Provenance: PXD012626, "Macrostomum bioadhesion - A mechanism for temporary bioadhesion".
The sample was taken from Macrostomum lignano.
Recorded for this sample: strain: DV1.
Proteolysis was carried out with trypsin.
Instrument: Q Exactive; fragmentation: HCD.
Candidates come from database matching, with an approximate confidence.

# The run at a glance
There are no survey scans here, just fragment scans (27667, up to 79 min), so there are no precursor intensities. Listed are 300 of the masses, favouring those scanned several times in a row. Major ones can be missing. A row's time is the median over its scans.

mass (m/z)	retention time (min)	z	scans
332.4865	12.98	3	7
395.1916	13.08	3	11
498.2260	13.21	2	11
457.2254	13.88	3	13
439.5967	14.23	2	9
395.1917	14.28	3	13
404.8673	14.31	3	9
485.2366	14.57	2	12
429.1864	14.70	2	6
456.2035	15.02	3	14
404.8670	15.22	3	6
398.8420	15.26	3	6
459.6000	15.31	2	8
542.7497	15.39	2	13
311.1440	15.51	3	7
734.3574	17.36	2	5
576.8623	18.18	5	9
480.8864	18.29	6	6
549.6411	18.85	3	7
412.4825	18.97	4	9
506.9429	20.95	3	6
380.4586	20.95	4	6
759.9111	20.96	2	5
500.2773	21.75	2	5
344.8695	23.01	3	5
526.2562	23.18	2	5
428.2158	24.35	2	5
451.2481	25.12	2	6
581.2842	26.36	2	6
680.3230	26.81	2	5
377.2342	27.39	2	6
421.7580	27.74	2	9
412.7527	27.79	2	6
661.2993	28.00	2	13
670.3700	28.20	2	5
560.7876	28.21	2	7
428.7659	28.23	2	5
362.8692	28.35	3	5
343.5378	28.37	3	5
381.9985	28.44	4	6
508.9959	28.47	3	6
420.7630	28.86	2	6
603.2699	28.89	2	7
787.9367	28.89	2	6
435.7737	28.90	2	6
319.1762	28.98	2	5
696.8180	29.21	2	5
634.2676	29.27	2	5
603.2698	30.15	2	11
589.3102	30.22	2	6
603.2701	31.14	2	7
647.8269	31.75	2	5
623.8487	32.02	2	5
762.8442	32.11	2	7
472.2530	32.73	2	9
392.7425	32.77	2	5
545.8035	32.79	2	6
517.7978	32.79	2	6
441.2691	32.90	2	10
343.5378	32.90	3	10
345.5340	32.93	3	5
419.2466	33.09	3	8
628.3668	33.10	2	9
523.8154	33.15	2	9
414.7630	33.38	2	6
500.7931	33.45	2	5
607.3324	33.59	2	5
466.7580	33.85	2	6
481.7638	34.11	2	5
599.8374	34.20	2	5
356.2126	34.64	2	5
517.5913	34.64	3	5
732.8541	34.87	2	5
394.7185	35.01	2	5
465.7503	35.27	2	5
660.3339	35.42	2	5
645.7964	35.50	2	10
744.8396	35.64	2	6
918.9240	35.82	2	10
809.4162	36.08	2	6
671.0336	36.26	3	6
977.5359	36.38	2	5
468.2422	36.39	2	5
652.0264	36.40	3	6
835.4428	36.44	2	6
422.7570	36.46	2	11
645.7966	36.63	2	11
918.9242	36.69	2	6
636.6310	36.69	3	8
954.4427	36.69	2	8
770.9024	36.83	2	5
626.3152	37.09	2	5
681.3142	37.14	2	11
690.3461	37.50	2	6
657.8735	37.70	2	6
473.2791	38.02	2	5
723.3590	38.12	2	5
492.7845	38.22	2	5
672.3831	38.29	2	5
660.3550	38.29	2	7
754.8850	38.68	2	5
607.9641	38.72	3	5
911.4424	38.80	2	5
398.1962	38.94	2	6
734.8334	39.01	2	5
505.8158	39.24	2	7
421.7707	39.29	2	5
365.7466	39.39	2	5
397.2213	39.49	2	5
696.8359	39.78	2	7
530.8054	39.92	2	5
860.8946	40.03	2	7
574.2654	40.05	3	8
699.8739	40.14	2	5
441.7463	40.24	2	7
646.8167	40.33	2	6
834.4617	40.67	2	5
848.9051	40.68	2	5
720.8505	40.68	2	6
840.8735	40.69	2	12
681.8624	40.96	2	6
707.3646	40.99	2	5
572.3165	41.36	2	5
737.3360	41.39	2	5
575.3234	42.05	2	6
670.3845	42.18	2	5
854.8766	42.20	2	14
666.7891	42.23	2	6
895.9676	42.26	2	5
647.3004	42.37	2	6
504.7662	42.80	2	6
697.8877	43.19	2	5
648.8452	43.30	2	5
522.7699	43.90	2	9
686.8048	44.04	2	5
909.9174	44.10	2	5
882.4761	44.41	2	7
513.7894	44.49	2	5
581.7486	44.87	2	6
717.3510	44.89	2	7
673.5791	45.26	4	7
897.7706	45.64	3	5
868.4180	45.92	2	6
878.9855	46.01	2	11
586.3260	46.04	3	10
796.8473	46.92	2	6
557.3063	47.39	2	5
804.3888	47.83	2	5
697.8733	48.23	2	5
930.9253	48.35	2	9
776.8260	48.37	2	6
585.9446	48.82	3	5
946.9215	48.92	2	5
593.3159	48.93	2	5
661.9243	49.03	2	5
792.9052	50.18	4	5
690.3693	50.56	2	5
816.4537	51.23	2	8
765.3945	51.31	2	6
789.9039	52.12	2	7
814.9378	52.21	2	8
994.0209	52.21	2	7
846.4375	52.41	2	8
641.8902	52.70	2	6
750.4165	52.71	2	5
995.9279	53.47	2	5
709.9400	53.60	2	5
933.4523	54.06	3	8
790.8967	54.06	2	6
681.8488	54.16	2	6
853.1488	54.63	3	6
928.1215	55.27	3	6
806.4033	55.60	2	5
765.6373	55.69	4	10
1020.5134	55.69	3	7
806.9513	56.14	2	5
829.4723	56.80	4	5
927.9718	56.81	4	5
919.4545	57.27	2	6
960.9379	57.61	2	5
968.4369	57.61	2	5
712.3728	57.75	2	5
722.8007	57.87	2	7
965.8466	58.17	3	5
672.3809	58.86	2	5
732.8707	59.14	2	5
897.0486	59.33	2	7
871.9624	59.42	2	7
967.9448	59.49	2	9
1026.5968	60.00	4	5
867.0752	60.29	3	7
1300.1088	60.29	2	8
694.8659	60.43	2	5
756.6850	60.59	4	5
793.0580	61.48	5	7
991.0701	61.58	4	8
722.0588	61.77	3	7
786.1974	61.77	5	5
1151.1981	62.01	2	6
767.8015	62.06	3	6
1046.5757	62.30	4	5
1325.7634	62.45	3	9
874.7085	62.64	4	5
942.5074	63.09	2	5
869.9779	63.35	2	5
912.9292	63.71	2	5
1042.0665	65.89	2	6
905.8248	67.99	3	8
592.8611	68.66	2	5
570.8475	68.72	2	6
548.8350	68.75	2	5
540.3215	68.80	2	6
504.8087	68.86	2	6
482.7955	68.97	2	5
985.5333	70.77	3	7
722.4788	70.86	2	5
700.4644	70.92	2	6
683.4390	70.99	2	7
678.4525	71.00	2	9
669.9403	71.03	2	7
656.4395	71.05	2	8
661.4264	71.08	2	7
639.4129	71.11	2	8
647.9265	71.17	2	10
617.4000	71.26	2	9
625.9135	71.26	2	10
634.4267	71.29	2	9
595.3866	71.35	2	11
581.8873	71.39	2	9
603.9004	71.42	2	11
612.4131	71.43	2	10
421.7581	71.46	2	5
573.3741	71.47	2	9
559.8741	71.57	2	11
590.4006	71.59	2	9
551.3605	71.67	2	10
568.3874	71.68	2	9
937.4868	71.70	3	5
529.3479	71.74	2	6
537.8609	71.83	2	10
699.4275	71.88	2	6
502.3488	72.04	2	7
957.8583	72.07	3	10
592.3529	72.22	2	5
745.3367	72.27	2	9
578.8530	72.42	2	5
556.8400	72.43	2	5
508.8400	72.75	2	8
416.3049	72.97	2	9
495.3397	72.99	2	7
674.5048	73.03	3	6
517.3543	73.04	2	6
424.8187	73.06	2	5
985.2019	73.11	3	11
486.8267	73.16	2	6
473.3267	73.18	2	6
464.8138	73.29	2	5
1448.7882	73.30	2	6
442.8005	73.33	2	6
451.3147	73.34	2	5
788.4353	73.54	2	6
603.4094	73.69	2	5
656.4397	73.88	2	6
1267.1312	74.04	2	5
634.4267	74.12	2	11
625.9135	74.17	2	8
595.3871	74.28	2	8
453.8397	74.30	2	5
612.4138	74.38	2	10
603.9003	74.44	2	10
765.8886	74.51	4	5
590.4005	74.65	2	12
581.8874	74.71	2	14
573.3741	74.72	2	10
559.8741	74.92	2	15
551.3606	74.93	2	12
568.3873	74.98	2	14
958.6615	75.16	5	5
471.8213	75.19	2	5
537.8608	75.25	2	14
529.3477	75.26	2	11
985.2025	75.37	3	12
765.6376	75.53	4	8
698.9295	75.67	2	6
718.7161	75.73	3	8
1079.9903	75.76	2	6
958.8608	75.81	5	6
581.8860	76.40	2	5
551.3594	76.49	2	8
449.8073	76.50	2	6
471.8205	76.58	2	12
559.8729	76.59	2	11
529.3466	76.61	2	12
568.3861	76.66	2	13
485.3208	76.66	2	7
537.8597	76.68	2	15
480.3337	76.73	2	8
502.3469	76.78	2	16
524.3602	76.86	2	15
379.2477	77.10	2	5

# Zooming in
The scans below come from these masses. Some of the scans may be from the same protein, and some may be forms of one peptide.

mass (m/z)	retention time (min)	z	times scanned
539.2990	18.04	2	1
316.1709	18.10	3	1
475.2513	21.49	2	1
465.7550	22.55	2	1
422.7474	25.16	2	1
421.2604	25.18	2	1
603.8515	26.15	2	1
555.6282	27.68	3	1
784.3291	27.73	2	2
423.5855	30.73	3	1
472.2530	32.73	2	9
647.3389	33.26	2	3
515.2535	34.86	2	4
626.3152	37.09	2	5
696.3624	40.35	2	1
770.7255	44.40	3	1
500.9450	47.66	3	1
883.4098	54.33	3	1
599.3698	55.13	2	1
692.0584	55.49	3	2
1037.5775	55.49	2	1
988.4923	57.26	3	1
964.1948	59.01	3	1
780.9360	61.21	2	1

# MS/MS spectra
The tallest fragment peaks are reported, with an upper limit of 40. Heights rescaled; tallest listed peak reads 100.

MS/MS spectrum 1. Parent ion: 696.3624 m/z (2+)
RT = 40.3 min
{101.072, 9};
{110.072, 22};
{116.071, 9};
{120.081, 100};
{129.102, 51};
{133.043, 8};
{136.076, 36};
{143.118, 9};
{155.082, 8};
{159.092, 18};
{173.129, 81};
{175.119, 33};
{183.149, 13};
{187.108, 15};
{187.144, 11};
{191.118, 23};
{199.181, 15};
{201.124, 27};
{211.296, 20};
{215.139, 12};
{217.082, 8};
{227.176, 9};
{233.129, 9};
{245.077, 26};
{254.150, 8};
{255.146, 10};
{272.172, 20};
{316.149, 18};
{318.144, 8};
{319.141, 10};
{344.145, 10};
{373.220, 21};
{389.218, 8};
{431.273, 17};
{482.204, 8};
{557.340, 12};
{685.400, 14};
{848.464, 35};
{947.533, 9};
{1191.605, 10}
Assigned peaks: Imm-Q 101.072; Imm-Y 136.076; a2+ 173.129; y1+ 175.119; int. IT-CO 187.144; b2+ 201.124; int. IT 215.139; int. DE-CO 217.082; int. DE 245.077; y2-NH3+ 255.146; y2+ 272.172; b3+ 316.149; int. DEV 344.145; y3+ 373.220; y5+ 557.340; y6+ 685.400; y7+ 848.464; y8+ 947.533; y10+ 1191.605
Assignment: SIDEVYQAITPR (0.99)
Source protein: Caprin-1_dimer domain-containing protein (A0A1I8G4E3)

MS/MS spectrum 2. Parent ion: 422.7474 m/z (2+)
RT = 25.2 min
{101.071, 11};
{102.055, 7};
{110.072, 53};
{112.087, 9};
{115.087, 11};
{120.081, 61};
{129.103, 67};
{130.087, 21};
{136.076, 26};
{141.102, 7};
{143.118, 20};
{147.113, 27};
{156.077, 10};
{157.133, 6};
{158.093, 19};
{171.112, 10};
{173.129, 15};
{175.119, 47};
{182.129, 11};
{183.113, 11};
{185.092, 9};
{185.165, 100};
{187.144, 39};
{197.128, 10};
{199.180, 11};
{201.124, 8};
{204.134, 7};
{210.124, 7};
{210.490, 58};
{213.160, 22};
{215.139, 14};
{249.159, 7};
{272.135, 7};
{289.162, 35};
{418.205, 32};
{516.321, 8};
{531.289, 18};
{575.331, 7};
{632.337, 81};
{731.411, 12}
Assigned peaks: Imm-E 102.055; Imm-R-NH3 112.087; y1-NH3+ 158.093; y1+ 175.119; a2+ 185.165; b2+ 213.160; y3-NH3+ 272.135; y3+ 289.162; y4+ 418.205; y5+ 531.289; y6+ 632.337; y7+ 731.411
Assignment: LVTLEGGR (0.99)
Source protein: 26S proteasome non-ATPase regulatory subunit 1 (A0A1I8H789)

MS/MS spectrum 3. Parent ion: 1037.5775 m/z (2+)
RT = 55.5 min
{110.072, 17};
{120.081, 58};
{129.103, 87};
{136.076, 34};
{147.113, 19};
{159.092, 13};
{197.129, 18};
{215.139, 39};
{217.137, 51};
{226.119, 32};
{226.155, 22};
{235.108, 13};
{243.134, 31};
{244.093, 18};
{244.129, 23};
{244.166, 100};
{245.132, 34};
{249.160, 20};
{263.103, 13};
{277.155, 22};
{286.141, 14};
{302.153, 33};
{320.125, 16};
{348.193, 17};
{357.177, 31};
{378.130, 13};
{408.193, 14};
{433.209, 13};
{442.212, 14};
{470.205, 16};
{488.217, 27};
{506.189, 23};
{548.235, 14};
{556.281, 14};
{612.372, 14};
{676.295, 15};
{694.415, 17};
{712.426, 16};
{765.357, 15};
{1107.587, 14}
Assigned peaks: Imm-F 120.081; y1-H2O+ 129.103; Imm-Y 136.076; y1+ 147.113; a2+ 215.139; y2-H2O+ 226.155; b2+ 243.134; y2+ 244.166; int. PYF 408.193; b6-H2O+ 694.415; b6+ 712.426; y10+ 1107.587
Assignment: ELLDKLAALPYFTANAVPK (0.90)
Source protein: Caprin-1_dimer domain-containing protein (A0A1I8G4E3)

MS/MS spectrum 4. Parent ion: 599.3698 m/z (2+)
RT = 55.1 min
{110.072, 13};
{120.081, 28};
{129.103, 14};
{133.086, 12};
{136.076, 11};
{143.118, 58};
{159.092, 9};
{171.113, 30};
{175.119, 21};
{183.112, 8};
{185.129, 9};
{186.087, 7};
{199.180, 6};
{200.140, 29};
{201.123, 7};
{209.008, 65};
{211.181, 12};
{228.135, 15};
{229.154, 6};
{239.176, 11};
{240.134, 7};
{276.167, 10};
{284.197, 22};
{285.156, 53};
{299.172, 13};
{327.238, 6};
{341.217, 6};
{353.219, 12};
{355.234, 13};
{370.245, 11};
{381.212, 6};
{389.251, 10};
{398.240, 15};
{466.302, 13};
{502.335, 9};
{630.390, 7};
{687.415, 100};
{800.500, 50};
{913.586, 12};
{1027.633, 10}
Assigned peaks: a2+ 143.118; b2+ 171.113; y1+ 175.119; int. GQ 186.087; int. LN-CO 200.140; int. LN 228.135; y2+ 276.167; int. LLG 284.197; b3+ 285.156; int. LGQ 299.172; int. LNL 341.217; int. QIL 355.234; a4+ 370.245; b4-NH3+ 381.212; y3+ 389.251; b4+ 398.240; y4+ 502.335; y5+ 630.390; y6+ 687.415; y7+ 800.500; y8+ 913.586; y9+ 1027.633
Assignment: GLNLLGQILTR (0.99)
Source protein: Sec3-PIP2_bind domain-containing protein (A0A1I8J8T6)

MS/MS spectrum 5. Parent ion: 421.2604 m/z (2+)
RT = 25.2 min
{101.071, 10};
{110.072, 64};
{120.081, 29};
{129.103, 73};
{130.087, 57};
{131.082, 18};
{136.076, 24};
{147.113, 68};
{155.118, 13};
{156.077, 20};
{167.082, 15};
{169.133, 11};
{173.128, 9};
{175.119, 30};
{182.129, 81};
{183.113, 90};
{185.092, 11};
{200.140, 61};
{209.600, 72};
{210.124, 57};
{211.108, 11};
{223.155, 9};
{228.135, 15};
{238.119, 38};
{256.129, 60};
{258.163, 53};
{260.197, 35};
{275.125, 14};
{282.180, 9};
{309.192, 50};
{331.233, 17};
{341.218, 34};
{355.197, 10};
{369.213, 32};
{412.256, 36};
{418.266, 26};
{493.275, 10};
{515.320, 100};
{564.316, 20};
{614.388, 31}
Assigned peaks: a1+ 101.071; y1-H2O+ 129.103; y1-NH3+ 130.087; y1+ 147.113; int. PS-H2O 167.082; int. PS 185.092; a2+ 200.140; b2-H2O+ 210.124; b2-NH3+ 211.108; b2+ 228.135; int. PSA-H2O 238.119; int. PSA 256.129; y5++ 258.163; y2+ 260.197; b3-H2O+ 309.192; y3+ 331.233; int. VPSA 355.197; int. PSAL 369.213; precursor-H2O++ 412.256; y4+ 418.266; b5-H2O+ 493.275; y5+ 515.320; b6-H2O+ 564.316; y6+ 614.388
Assignment: QVVPSALK (0.99)
Source protein: Large ribosomal subunit protein uL13 (BOX15_Mlig015828g2, A0A267DSJ1)

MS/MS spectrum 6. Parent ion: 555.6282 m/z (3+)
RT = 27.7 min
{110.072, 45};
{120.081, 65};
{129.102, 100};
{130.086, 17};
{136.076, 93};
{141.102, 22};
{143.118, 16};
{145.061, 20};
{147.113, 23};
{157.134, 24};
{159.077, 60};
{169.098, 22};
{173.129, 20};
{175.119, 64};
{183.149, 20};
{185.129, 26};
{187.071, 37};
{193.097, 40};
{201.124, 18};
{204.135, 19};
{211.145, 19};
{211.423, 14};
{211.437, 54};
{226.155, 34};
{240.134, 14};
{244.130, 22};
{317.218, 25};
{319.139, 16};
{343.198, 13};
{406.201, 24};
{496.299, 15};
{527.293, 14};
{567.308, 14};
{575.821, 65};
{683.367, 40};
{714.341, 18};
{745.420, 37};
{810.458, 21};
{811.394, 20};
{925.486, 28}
Assigned peaks: Imm-H 110.072; a2+ 159.077; y1+ 175.119; b2+ 187.071; y4+ 496.299; y9++ 527.293; y10-NH3++ 567.308; y10++ 575.821; y13++ 683.367; y7+ 810.458; y8+ 925.486
Assignment: DALSGAPKDSLNHALR (0.99)
Source protein: Elongation factor 1-beta (A0A1I8J926)

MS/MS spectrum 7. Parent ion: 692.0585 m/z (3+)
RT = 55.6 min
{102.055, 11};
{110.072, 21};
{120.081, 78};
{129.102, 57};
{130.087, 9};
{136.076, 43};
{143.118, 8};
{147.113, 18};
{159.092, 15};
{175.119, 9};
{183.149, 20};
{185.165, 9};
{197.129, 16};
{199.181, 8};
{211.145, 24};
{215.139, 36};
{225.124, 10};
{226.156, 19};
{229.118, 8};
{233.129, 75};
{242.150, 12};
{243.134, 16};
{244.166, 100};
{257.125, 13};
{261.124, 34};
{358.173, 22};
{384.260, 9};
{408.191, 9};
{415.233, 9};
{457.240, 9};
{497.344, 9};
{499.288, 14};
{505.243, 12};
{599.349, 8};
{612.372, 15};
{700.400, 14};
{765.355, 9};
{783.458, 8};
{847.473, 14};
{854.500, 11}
The same neutral mass as scan 3, at another charge and at about the same time. Shared peaks include scan 3's b2+, y1+ and y2+.
Assigned peaks: a1+ 102.055; Imm-F 120.081; y1-H2O+ 129.102; y1-NH3+ 130.087; Imm-Y 136.076; y1+ 147.113; int. LP-CO 183.149; int. VP 197.129; int. LP 211.145; a2+ 215.139; b2-H2O+ 225.124; y2-H2O+ 226.156; int. LD 229.118; int. PY-CO 233.129; b2+ 243.134; y2+ 244.166; int. ANA 257.125; int. PY 261.124; int. TANA 358.173; int. KLAA 384.260; int. PYF 408.191; y8-H2O++ 415.233; y7+ 700.400; b7+ 783.458; y8+ 847.473; b8+ 854.500
Assignment: ELLDKLAALPYFTANAVPK (0.90)
Source protein: Caprin-1_dimer domain-containing protein (A0A1I8G4E3)

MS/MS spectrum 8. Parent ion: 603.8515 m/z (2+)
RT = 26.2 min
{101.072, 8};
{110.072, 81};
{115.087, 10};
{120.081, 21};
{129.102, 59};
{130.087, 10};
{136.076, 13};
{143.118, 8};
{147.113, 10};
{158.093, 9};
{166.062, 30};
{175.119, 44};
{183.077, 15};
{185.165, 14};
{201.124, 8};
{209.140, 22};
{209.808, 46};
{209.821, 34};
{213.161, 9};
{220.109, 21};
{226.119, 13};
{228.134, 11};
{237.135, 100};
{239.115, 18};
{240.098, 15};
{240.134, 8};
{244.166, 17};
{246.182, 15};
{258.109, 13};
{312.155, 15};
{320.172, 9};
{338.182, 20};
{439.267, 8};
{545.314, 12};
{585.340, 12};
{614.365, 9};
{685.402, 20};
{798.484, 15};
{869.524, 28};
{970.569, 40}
Assigned peaks: Imm-H 110.072; y1-NH3+ 158.093; y1+ 175.119; a2+ 209.140; b2+ 237.135; int. HT 239.115; b3-H2O+ 320.172; b3+ 338.182; y4-NH3+ 439.267; y11-H2O++ 545.314; y6+ 614.365; y7+ 685.402; y8+ 798.484; y9+ 869.524; y10+ 970.569
Assignment: VHTALAASPLAR (0.99)
Source protein: 26S proteasome non-ATPase regulatory subunit 1 (A0A1I8H789)

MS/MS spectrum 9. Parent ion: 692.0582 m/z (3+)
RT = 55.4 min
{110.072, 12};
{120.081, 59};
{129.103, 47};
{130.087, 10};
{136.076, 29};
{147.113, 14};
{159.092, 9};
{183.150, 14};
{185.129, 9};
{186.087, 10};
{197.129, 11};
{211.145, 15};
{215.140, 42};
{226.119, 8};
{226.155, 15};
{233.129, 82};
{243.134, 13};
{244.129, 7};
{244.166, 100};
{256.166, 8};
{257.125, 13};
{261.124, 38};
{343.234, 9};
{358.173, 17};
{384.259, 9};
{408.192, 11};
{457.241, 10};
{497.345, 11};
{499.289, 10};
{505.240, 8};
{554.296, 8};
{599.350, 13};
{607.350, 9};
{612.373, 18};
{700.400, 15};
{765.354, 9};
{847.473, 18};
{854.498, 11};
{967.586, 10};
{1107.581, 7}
The same precursor as scan 7 and at about the same time. Recurring here: scan 7's b2+, b8+, y1+, y2+, y7+ and y8+.
Assigned peaks: Imm-F 120.081; y1-H2O+ 129.103; y1-NH3+ 130.087; Imm-Y 136.076; y1+ 147.113; int. LP-CO 183.150; int. LA 185.129; int. AN 186.087; int. VP 197.129; int. LP 211.145; a2+ 215.140; y2-H2O+ 226.155; int. PY-CO 233.129; b2+ 243.134; int. DK 244.129; y2+ 244.166; int. LAA 256.166; int. ANA 257.125; int. PY 261.124; y3+ 343.234; int. TANA 358.173; int. KLAA 384.259; int. PYF 408.192; y10++ 554.296; y7+ 700.400; y8+ 847.473; b8+ 854.498; b9+ 967.586; y10+ 1107.581
Assignment: ELLDKLAALPYFTANAVPK (0.99)
Source protein: Caprin-1_dimer domain-containing protein (A0A1I8G4E3)

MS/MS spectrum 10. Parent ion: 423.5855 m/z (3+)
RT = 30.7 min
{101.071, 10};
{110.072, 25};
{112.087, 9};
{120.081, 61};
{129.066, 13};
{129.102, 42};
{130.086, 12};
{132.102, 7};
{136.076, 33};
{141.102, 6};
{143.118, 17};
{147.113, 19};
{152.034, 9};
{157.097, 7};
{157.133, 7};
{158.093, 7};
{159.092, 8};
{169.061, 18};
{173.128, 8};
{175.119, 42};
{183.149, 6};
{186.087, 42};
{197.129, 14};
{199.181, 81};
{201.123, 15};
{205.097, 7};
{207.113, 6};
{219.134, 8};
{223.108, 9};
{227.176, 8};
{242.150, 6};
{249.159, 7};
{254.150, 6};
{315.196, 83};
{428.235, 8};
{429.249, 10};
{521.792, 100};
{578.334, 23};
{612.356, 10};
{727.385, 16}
Assigned peaks: Imm-Q 101.071; Imm-R-NH3 112.087; y1-NH3+ 158.093; y1+ 175.119; int. GQ 186.087; a2+ 199.181; b2+ 227.176; int. QI 242.150; y5++ 315.196; y3-NH3+ 428.235; y7++ 429.249; y9++ 521.792; y10++ 578.334; y5-NH3+ 612.356; y6-NH3+ 727.385
Assignment: LIGQIDALNRR (0.99)
Source protein: Centrosomal protein of 162 kDa (A0A1I8I410)

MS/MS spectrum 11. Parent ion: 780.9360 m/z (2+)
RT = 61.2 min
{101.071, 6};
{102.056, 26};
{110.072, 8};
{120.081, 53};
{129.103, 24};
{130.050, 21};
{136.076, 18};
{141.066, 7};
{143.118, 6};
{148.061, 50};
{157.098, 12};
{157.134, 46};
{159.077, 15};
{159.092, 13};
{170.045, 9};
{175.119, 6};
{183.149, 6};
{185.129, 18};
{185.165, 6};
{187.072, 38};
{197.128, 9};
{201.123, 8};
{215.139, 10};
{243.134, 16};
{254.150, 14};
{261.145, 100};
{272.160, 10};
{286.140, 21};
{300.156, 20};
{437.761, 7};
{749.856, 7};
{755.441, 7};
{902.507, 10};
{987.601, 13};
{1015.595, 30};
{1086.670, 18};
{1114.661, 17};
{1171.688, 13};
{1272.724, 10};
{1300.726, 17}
Assigned peaks: Imm-E 102.056; Imm-F 120.081; int. VG-CO 129.103; y1-H2O+ 130.050; y1+ 148.061; int. VG 157.098; a2+ 157.134; int. GE-CO 159.077; b2+ 185.129; int. GE 187.072; int. LS 201.123; y2-H2O+ 243.134; b3-H2O+ 254.150; y2+ 261.145; b3+ 272.160; int. VGE 286.140; int. GEL 300.156; b7+ 755.441; b8+ 902.507; a9+ 987.601; b9+ 1015.595; a10+ 1086.670; b10+ 1114.661; b11+ 1171.688; a12+ 1272.724; b12+ 1300.726
Assignment: ALSLVRDFLVGELE (0.99)
Source protein: Inosine triphosphate pyrophosphatase (BOX15_Mlig015606g2, A0A267GLP5)

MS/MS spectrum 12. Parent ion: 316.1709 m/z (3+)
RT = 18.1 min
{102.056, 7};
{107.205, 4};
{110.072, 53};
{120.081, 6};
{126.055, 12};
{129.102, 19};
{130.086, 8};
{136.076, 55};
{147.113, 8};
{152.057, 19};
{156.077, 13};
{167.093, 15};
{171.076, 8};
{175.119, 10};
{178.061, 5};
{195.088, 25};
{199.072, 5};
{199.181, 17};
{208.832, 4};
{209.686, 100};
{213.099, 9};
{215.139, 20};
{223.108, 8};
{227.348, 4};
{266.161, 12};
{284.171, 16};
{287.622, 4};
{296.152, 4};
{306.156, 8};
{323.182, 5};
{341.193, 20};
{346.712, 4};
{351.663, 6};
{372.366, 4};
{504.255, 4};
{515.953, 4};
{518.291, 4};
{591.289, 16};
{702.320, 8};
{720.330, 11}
Assigned peaks: Imm-E 102.056; Imm-H 110.072; y1-H2O+ 129.102; y1-NH3+ 130.086; Imm-Y 136.076; y1+ 147.113; int. GH-CO 167.093; int. GH 195.088; a2+ 199.181; y2-H2O+ 266.161; y2+ 284.171; y3-H2O+ 323.182; y3+ 341.193; y6-H2O++ 351.663; y4+ 504.255; y5+ 591.289; y6-H2O+ 702.320; y6+ 720.330
Assignment: IIESYGHK (0.99)
Source protein: Large ribosomal subunit protein uL13 (BOX15_Mlig015828g2, A0A267DSJ1)

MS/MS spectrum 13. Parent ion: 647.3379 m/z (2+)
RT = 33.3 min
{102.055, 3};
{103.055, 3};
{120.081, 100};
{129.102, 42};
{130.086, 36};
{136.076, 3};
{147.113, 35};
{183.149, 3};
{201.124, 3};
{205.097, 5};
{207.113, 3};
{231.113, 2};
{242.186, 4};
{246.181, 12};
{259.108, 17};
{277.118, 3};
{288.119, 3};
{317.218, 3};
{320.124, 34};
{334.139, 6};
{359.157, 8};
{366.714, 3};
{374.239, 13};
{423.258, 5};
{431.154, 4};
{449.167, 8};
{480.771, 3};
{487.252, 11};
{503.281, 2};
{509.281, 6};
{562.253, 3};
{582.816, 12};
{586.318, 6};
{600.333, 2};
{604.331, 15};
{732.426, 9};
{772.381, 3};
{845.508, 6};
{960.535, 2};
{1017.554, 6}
Assigned peaks: a1+ 102.055; Imm-F 120.081; y1-H2O+ 129.102; y1-NH3+ 130.086; y1+ 147.113; int. FG 205.097; int. LK 242.186; y2+ 246.181; b2-H2O+ 259.108; b2+ 277.118; int. TEG 288.119; y3+ 317.218; int. FGD 320.124; b3+ 334.139; int. TEGA 359.157; y7++ 366.714; y4+ 374.239; y8++ 423.258; b4-H2O+ 431.154; b4+ 449.167; y9++ 480.771; y5+ 503.281; y10++ 509.281; b5+ 562.253; y11++ 582.816; y6-H2O+ 586.318; y6+ 604.331; y7+ 732.426; y8+ 845.508; y9+ 960.535; y10+ 1017.554
Assignment: [+42.0106]-SFGDLKTEGAVK (0.99)
Source protein: Elongation factor 1-beta (A0A1I8J926)

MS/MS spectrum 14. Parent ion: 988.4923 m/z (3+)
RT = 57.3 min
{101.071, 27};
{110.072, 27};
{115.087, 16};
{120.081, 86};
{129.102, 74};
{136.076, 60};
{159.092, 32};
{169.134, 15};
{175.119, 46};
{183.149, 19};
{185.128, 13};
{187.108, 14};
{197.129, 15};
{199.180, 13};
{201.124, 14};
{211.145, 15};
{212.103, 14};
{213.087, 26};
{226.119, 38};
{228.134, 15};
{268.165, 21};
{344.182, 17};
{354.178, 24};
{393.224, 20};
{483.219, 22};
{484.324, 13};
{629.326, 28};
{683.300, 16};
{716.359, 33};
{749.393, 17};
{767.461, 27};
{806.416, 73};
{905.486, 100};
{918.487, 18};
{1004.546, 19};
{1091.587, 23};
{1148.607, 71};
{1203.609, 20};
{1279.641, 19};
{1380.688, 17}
Assigned peaks: Imm-Q 101.071; Imm-F 120.081; y1+ 175.119; int. AL 185.128; int. SV 187.108; int. LS 201.124; int. PQ 226.119; int. NL 228.134; int. PQQ 354.178; y3+ 393.224; int. PQQE 483.219; b6+ 629.326; int. PQQEEA 683.300; b7+ 716.359; y6+ 749.393; y7+ 806.416; y8+ 905.486; y9+ 1004.546; y10+ 1091.587; y11+ 1148.607; y12+ 1279.641; y13+ 1380.688
Assignment: SKGDQLSPQQEEALATMGSVVGNLEFAR at M+1 (0.90)
Source protein: Caprin-1_dimer domain-containing protein (A0A1I8G4E3)

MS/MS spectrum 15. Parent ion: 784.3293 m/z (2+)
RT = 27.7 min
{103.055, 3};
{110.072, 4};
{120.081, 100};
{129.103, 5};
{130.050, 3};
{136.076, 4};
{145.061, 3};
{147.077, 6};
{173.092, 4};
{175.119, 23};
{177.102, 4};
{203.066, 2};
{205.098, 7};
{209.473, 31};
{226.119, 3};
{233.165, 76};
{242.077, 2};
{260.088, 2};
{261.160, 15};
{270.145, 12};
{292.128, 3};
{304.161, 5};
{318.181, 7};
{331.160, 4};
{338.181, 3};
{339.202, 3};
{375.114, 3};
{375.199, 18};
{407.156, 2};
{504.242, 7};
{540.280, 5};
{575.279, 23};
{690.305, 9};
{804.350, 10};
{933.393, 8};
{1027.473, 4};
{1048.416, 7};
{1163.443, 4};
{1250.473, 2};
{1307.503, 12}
Assigned peaks: Imm-F 120.081; int. GS 145.061; y1+ 175.119; int. FG-CO 177.102; int. SD 203.066; int. FG 205.098; a2+ 233.165; int. GSD-H2O 242.077; int. GSD 260.088; b2+ 261.160; int. FGS 292.128; y2+ 304.161; b3+ 318.181; int. GSDD 375.114; y3+ 375.199; int. FGSD 407.156; y4+ 504.242; y5+ 575.279; y6+ 690.305; y7+ 804.350; y8+ 933.393; y9+ 1048.416; y10+ 1163.443; y11+ 1250.473; y12+ 1307.503
Assignment: LFGSDDENDAEAER (0.99)
Source protein: Elongation factor 1-beta (A0A1I8J926)

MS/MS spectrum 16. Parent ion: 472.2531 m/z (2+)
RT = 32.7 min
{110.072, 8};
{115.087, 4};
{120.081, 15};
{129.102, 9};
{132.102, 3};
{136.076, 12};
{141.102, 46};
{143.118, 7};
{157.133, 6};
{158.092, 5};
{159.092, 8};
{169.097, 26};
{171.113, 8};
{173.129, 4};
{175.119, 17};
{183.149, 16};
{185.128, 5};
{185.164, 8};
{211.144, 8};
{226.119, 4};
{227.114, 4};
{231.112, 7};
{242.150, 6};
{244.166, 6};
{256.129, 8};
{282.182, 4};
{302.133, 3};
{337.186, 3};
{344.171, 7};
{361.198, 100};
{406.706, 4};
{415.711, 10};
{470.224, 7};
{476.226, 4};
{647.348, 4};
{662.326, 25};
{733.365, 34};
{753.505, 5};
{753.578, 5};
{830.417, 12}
Assigned peaks: y1-NH3+ 158.092; y1+ 175.119; a2+ 183.149; b2+ 211.144; b3+ 282.182; y7-H2O++ 406.706; y7++ 415.711; y5+ 662.326; y6+ 733.365; y7+ 830.417
Assignment: LPADVC[+57.0215]LR (0.55)
Source protein: Coiled-coil domain-containing protein 39 (A0A1I8JGV1), if the peptide is right

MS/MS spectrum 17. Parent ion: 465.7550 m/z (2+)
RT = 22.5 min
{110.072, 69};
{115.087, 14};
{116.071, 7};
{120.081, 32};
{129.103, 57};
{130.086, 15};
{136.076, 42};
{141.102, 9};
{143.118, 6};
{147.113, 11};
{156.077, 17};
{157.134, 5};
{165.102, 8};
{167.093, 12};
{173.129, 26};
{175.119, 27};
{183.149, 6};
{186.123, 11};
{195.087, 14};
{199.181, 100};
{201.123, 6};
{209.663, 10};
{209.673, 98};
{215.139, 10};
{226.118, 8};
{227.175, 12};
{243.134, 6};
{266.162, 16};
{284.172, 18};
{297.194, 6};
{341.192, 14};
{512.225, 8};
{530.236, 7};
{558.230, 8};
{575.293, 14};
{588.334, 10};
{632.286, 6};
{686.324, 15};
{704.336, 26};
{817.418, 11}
Assigned peaks: Imm-H 110.072; Imm-F 120.081; y1-H2O+ 129.103; y1-NH3+ 130.086; y1+ 147.113; int. GH-CO 167.093; int. GH 195.087; a2+ 199.181; int. IE-CO 215.139; b2+ 227.175; int. IE 243.134; y2-H2O+ 266.162; y2+ 284.172; y3+ 341.192; y5+ 575.293; y6-H2O+ 686.324; y6+ 704.336; y7+ 817.418
Assignment: IIESFGHK (0.99)
Source protein: a variant or close relative of Large ribosomal subunit protein uL13 (BOX15_Mlig015828g2, A0A267DSJ1)

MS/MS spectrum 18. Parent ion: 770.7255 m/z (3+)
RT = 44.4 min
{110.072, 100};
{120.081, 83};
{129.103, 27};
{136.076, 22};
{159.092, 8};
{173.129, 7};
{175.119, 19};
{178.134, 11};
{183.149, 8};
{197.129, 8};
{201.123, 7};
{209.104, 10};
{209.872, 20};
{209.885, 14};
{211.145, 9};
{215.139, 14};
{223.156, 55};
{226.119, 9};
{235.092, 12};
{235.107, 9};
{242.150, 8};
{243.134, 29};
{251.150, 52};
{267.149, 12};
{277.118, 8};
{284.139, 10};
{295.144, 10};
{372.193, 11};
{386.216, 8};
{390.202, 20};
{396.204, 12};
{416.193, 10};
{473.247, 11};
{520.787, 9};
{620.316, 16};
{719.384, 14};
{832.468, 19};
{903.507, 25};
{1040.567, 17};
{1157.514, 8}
Assigned peaks: no ion series assigned
Assignment: unassigned

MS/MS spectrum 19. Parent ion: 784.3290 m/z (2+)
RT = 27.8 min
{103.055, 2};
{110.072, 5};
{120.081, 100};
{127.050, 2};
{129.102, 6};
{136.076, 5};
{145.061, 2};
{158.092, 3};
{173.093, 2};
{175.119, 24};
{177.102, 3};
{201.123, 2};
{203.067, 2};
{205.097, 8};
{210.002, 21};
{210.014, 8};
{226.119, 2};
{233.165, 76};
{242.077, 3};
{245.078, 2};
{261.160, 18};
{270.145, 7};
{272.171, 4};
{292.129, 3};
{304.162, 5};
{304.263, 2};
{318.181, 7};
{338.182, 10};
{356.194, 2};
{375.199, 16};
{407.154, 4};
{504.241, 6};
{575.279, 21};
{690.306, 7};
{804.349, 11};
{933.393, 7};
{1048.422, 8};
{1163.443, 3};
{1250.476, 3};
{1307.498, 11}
The same precursor as scan 15 and at about the same time. Shared peaks include that scan's y5+, y6+, y7+, y8+, y9+, y10+, y11+ and y12+.
Assigned peaks: Imm-F 120.081; int. GS-H2O 127.050; int. GS 145.061; y1-NH3+ 158.092; y1+ 175.119; int. FG-CO 177.102; int. SD 203.067; int. FG 205.097; a2+ 233.165; int. DE 245.078; b2+ 261.160; int. FGS 292.129; y2+ 304.162; b3+ 318.181; y3+ 375.199; int. FGSD 407.154; y4+ 504.241; y5+ 575.279; y6+ 690.306; y7+ 804.349; y8+ 933.393; y9+ 1048.422; y10+ 1163.443; y11+ 1250.476; y12+ 1307.498
Assignment: LFGSDDENDAEAER (0.99)
Source protein: Elongation factor 1-beta (A0A1I8J926)

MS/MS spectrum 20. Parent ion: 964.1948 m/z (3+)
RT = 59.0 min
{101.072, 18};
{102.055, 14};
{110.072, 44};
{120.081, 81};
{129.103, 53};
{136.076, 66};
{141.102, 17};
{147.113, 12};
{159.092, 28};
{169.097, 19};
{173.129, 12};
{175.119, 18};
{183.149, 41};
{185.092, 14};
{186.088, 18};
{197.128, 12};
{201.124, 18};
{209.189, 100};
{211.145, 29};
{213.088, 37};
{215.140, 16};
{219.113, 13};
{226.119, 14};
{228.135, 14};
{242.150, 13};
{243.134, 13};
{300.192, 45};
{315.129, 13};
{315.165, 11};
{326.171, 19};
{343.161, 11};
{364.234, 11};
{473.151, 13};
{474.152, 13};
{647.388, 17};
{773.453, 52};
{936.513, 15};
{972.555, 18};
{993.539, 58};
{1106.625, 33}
Assigned peaks: Imm-E 102.055; Imm-H 110.072; Imm-Y 136.076; y1+ 175.119; int. LNS 315.165; int. PDI 326.171; b3+ 364.234; b6+ 647.388; y7+ 773.453; y8+ 936.513; b9+ 972.555; y9+ 993.539; y10+ 1106.625
Assignment: IIHSPVPDIPASELNSLLGYPSLTLSR at M+1 (0.85)
Source protein: AMP-binding domain-containing protein (A0A1I8IY21)

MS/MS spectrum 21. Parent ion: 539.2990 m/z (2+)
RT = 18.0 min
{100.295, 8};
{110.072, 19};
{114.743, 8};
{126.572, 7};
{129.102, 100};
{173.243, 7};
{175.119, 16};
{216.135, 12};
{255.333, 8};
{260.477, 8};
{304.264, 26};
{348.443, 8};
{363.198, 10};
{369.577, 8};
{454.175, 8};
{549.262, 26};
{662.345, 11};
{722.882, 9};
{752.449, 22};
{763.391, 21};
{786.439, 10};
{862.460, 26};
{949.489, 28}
Assigned peaks: y1+ 175.119; b2+ 216.135; y3+ 363.198; y5+ 549.262; y6+ 662.345; y7+ 763.391; y8+ 862.460; y9+ 949.489
Assignment: KSVTLGETSR (0.99)
Source protein: UPAR/Ly6 domain-containing protein (BOX15_Mlig026439g1, A0A267DFP4)

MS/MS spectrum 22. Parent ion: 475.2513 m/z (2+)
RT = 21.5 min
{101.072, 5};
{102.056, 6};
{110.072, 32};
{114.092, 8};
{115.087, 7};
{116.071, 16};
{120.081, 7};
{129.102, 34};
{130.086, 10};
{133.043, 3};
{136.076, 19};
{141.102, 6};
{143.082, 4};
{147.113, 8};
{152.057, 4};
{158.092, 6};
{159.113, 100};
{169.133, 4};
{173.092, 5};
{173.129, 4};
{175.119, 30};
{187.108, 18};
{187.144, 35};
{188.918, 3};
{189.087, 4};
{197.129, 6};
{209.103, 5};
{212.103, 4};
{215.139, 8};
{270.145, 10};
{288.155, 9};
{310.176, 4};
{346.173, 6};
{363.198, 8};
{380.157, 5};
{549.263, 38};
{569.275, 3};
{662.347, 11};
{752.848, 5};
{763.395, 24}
Relative to scan 21, the neutral mass is about 128.10 Da lighter. Recurring here: that scan's y1+, y3+, y5+, y6+ and y7+.
Assigned peaks: Imm-E 102.056; y1-NH3+ 158.092; a2+ 159.113; y1+ 175.119; b2+ 187.108; int. TL-CO 187.144; int. TS 189.087; int. TL-H2O 197.129; int. TL 215.139; b3-H2O+ 270.145; b3+ 288.155; y3-NH3+ 346.173; y3+ 363.198; y5+ 549.263; y6+ 662.347; y7+ 763.395
Assignment: SVTLGETSR (0.98)
Source protein: UPAR/Ly6 domain-containing protein (BOX15_Mlig026439g1, A0A267DFP4)

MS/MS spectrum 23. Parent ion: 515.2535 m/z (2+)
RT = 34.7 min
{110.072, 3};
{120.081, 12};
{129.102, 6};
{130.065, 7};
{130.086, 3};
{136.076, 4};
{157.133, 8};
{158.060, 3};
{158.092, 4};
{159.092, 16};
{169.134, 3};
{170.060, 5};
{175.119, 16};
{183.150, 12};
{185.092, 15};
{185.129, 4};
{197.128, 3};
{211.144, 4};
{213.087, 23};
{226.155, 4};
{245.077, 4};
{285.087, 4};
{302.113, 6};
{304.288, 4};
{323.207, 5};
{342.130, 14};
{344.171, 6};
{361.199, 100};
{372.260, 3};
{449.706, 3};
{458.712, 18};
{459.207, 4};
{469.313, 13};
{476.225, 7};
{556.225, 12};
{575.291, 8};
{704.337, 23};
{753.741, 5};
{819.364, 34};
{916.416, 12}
Assigned peaks: no ion series assigned
Assignment: not identified

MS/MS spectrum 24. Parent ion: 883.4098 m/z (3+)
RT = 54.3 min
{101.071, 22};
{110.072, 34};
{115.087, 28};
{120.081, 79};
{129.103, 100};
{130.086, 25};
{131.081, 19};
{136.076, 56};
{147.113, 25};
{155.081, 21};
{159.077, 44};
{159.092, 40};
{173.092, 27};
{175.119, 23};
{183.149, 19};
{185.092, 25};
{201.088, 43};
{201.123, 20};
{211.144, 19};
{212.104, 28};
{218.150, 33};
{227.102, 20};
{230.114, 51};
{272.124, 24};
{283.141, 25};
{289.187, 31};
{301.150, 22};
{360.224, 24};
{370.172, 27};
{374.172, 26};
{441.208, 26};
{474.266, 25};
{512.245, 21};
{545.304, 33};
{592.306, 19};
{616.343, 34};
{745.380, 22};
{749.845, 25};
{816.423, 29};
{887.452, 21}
Assigned peaks: y1-H2O+ 129.103; y1-NH3+ 130.086; a2+ 131.081; y1+ 147.113; int. TA-H2O 155.081; b2+ 159.077; int. TA 173.092; int. AE 201.088; y2-NH3+ 201.123; b3-H2O+ 212.104; y2+ 218.150; b3+ 230.114; int. AAE 272.124; b4-H2O+ 283.141; y3+ 289.187; b4+ 301.150; y4+ 360.224; b5-H2O+ 370.172; b6-H2O+ 441.208; y5+ 474.266; b7-H2O+ 512.245; y6+ 545.304; y7+ 616.343; y8+ 745.380; y9+ 816.423; y10+ 887.452
Assignment: SAAASAAAEAASTAATEAEEAAEAANAAAK (0.90)
Source protein: Coronin (BOX15_Mlig013679g1, A0A267GR28)

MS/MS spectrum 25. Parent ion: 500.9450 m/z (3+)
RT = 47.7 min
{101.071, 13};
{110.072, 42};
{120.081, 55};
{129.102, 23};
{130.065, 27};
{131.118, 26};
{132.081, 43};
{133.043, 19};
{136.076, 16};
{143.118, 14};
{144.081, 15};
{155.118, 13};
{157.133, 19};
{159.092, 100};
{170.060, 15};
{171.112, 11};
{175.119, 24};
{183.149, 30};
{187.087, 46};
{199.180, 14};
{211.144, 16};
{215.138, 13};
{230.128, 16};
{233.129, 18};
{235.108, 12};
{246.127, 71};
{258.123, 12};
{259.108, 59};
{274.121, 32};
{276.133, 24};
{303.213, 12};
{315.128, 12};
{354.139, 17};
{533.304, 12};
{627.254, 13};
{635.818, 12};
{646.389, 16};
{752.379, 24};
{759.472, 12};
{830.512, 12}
Assigned peaks: Imm-Q 101.071; Imm-W 159.092; y1+ 175.119; a2+ 230.128; b2+ 258.123; y2+ 303.213; int. QDA 315.128; y4+ 533.304; y5+ 646.389; y6+ 759.472; y7+ 830.512
Assignment: AWQDAVALLTEKR (0.95)
Source protein: AAA+ ATPase domain-containing protein (BOX15_Mlig002924g1, A0A267E0A1)

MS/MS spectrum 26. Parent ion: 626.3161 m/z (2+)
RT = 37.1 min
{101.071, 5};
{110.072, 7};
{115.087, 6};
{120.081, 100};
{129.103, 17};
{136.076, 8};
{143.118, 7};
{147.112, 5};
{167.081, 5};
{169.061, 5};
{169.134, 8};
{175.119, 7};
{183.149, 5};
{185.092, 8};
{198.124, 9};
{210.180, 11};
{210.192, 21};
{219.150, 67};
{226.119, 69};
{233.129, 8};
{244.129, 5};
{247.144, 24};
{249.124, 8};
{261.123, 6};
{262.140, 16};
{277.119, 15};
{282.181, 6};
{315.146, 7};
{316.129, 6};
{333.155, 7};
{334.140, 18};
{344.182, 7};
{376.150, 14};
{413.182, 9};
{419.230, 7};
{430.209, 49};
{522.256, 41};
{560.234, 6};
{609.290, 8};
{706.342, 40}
Assigned peaks: Imm-F 120.081; y1-H2O+ 129.103; Imm-Y 136.076; y1+ 147.112; int. PS-H2O 167.081; int. PS 185.092; a2+ 219.150; int. PY-CO 233.129; y2-H2O+ 244.129; b2+ 247.144; int. FE-CO 249.124; int. PY 261.123; y2+ 262.140; int. FE 277.119; int. FEG-H2O 316.129; int. FEG 334.140; int. PYD 376.150; y8-NH3++ 430.209; y4+ 522.256; int. PSPYD 560.234; y5+ 609.290; y6+ 706.342
Assignment: VFEGIPSPYDK (0.99)
Source protein: Large ribosomal subunit protein uL13 (BOX15_Mlig015828g2, A0A267DSJ1)

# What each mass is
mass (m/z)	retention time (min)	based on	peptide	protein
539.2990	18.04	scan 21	KSVTLGETSR	UPAR/Ly6 domain-containing protein (A0A267DFP4)
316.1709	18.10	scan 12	IIESYGHK	Large ribosomal subunit protein uL13 (A0A267DSJ1)
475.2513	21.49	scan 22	SVTLGETSR	UPAR/Ly6 domain-containing protein (A0A267DFP4)
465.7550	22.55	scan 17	IIESFGHK	a variant or close relative of Large ribosomal subunit protein uL13 (A0A267DSJ1)
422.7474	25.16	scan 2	LVTLEGGR	26S proteasome non-ATPase regulatory subunit 1 (A0A1I8H789)
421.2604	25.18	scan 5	QVVPSALK	Large ribosomal subunit protein uL13 (A0A267DSJ1)
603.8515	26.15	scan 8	VHTALAASPLAR	26S proteasome non-ATPase regulatory subunit 1 (A0A1I8H789)
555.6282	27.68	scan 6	DALSGAPKDSLNHALR	Elongation factor 1-beta (A0A1I8J926)
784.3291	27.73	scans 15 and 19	LFGSDDENDAEAER	Elongation factor 1-beta (A0A1I8J926)
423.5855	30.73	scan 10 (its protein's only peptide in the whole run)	LIGQIDALNRR	Centrosomal protein of 162 kDa (A0A1I8I410) (rests on one peptide)
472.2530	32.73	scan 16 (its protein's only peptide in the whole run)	LPADVC[+57.0215]LR (uncertain)	Coiled-coil domain-containing protein 39 (A0A1I8JGV1), if the peptide is right (rests on one peptide)
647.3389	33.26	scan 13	[+42.0106]-SFGDLKTEGAVK	Elongation factor 1-beta (A0A1I8J926)
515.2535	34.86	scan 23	no label	-
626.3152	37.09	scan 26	VFEGIPSPYDK	Large ribosomal subunit protein uL13 (A0A267DSJ1)
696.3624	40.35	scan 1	SIDEVYQAITPR	Caprin-1_dimer domain-containing protein (A0A1I8G4E3)
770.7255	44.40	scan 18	no label	-
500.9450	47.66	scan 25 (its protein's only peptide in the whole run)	AWQDAVALLTEKR	AAA+ ATPase domain-containing protein (A0A267E0A1) (rests on one peptide)
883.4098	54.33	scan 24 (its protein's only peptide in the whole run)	SAAASAAAEAASTAATEAEEAAEAANAAAK	Coronin (A0A267GR28) (rests on one peptide)
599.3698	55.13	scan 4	GLNLLGQILTR	Sec3-PIP2_bind domain-containing protein (A0A1I8J8T6)
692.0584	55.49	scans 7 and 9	ELLDKLAALPYFTANAVPK	Caprin-1_dimer domain-containing protein (A0A1I8G4E3)
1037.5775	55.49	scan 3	ELLDKLAALPYFTANAVPK	Caprin-1_dimer domain-containing protein (A0A1I8G4E3)
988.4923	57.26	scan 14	SKGDQLSPQQEEALATMGSVVGNLEFAR at M+1	Caprin-1_dimer domain-containing protein (A0A1I8G4E3)
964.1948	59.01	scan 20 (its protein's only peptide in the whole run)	IIHSPVPDIPASELNSLLGYPSLTLSR at M+1	AMP-binding domain-containing protein (A0A1I8IY21) (rests on one peptide)
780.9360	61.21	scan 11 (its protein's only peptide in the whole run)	ALSLVRDFLVGELE	Inosine triphosphate pyrophosphatase (A0A267GLP5) (rests on one peptide)

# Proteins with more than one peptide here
- Scans 1, 3, 7, 9 and 14: 3 peptides of Caprin-1_dimer domain-containing protein (A0A1I8G4E3). These scans cover residues 50-77, 153-164 and 210-228 of its 662 residues.
- Scans 2 and 8: 2 peptides of 26S proteasome non-ATPase regulatory subunit 1 (A0A1I8H789). These scans cover residues 271-282 and 994-1001 of its 1062 residues.
- Scans 5, 12, 17 and 26: 4 peptides of Large ribosomal subunit protein uL13 (BOX15_Mlig015828g2, A0A267DSJ1) or of its close relatives.
- Scans 6, 13, 15 and 19: 3 peptides of Elongation factor 1-beta (A0A1I8J926). These scans cover residues 2-13, 39-54 and 92-105 of its 424 residues.
- Scans 21 and 22: 2 peptides of UPAR/Ly6 domain-containing protein (BOX15_Mlig026439g1, A0A267DFP4). These scans cover residues 57-66 of its 115 residues.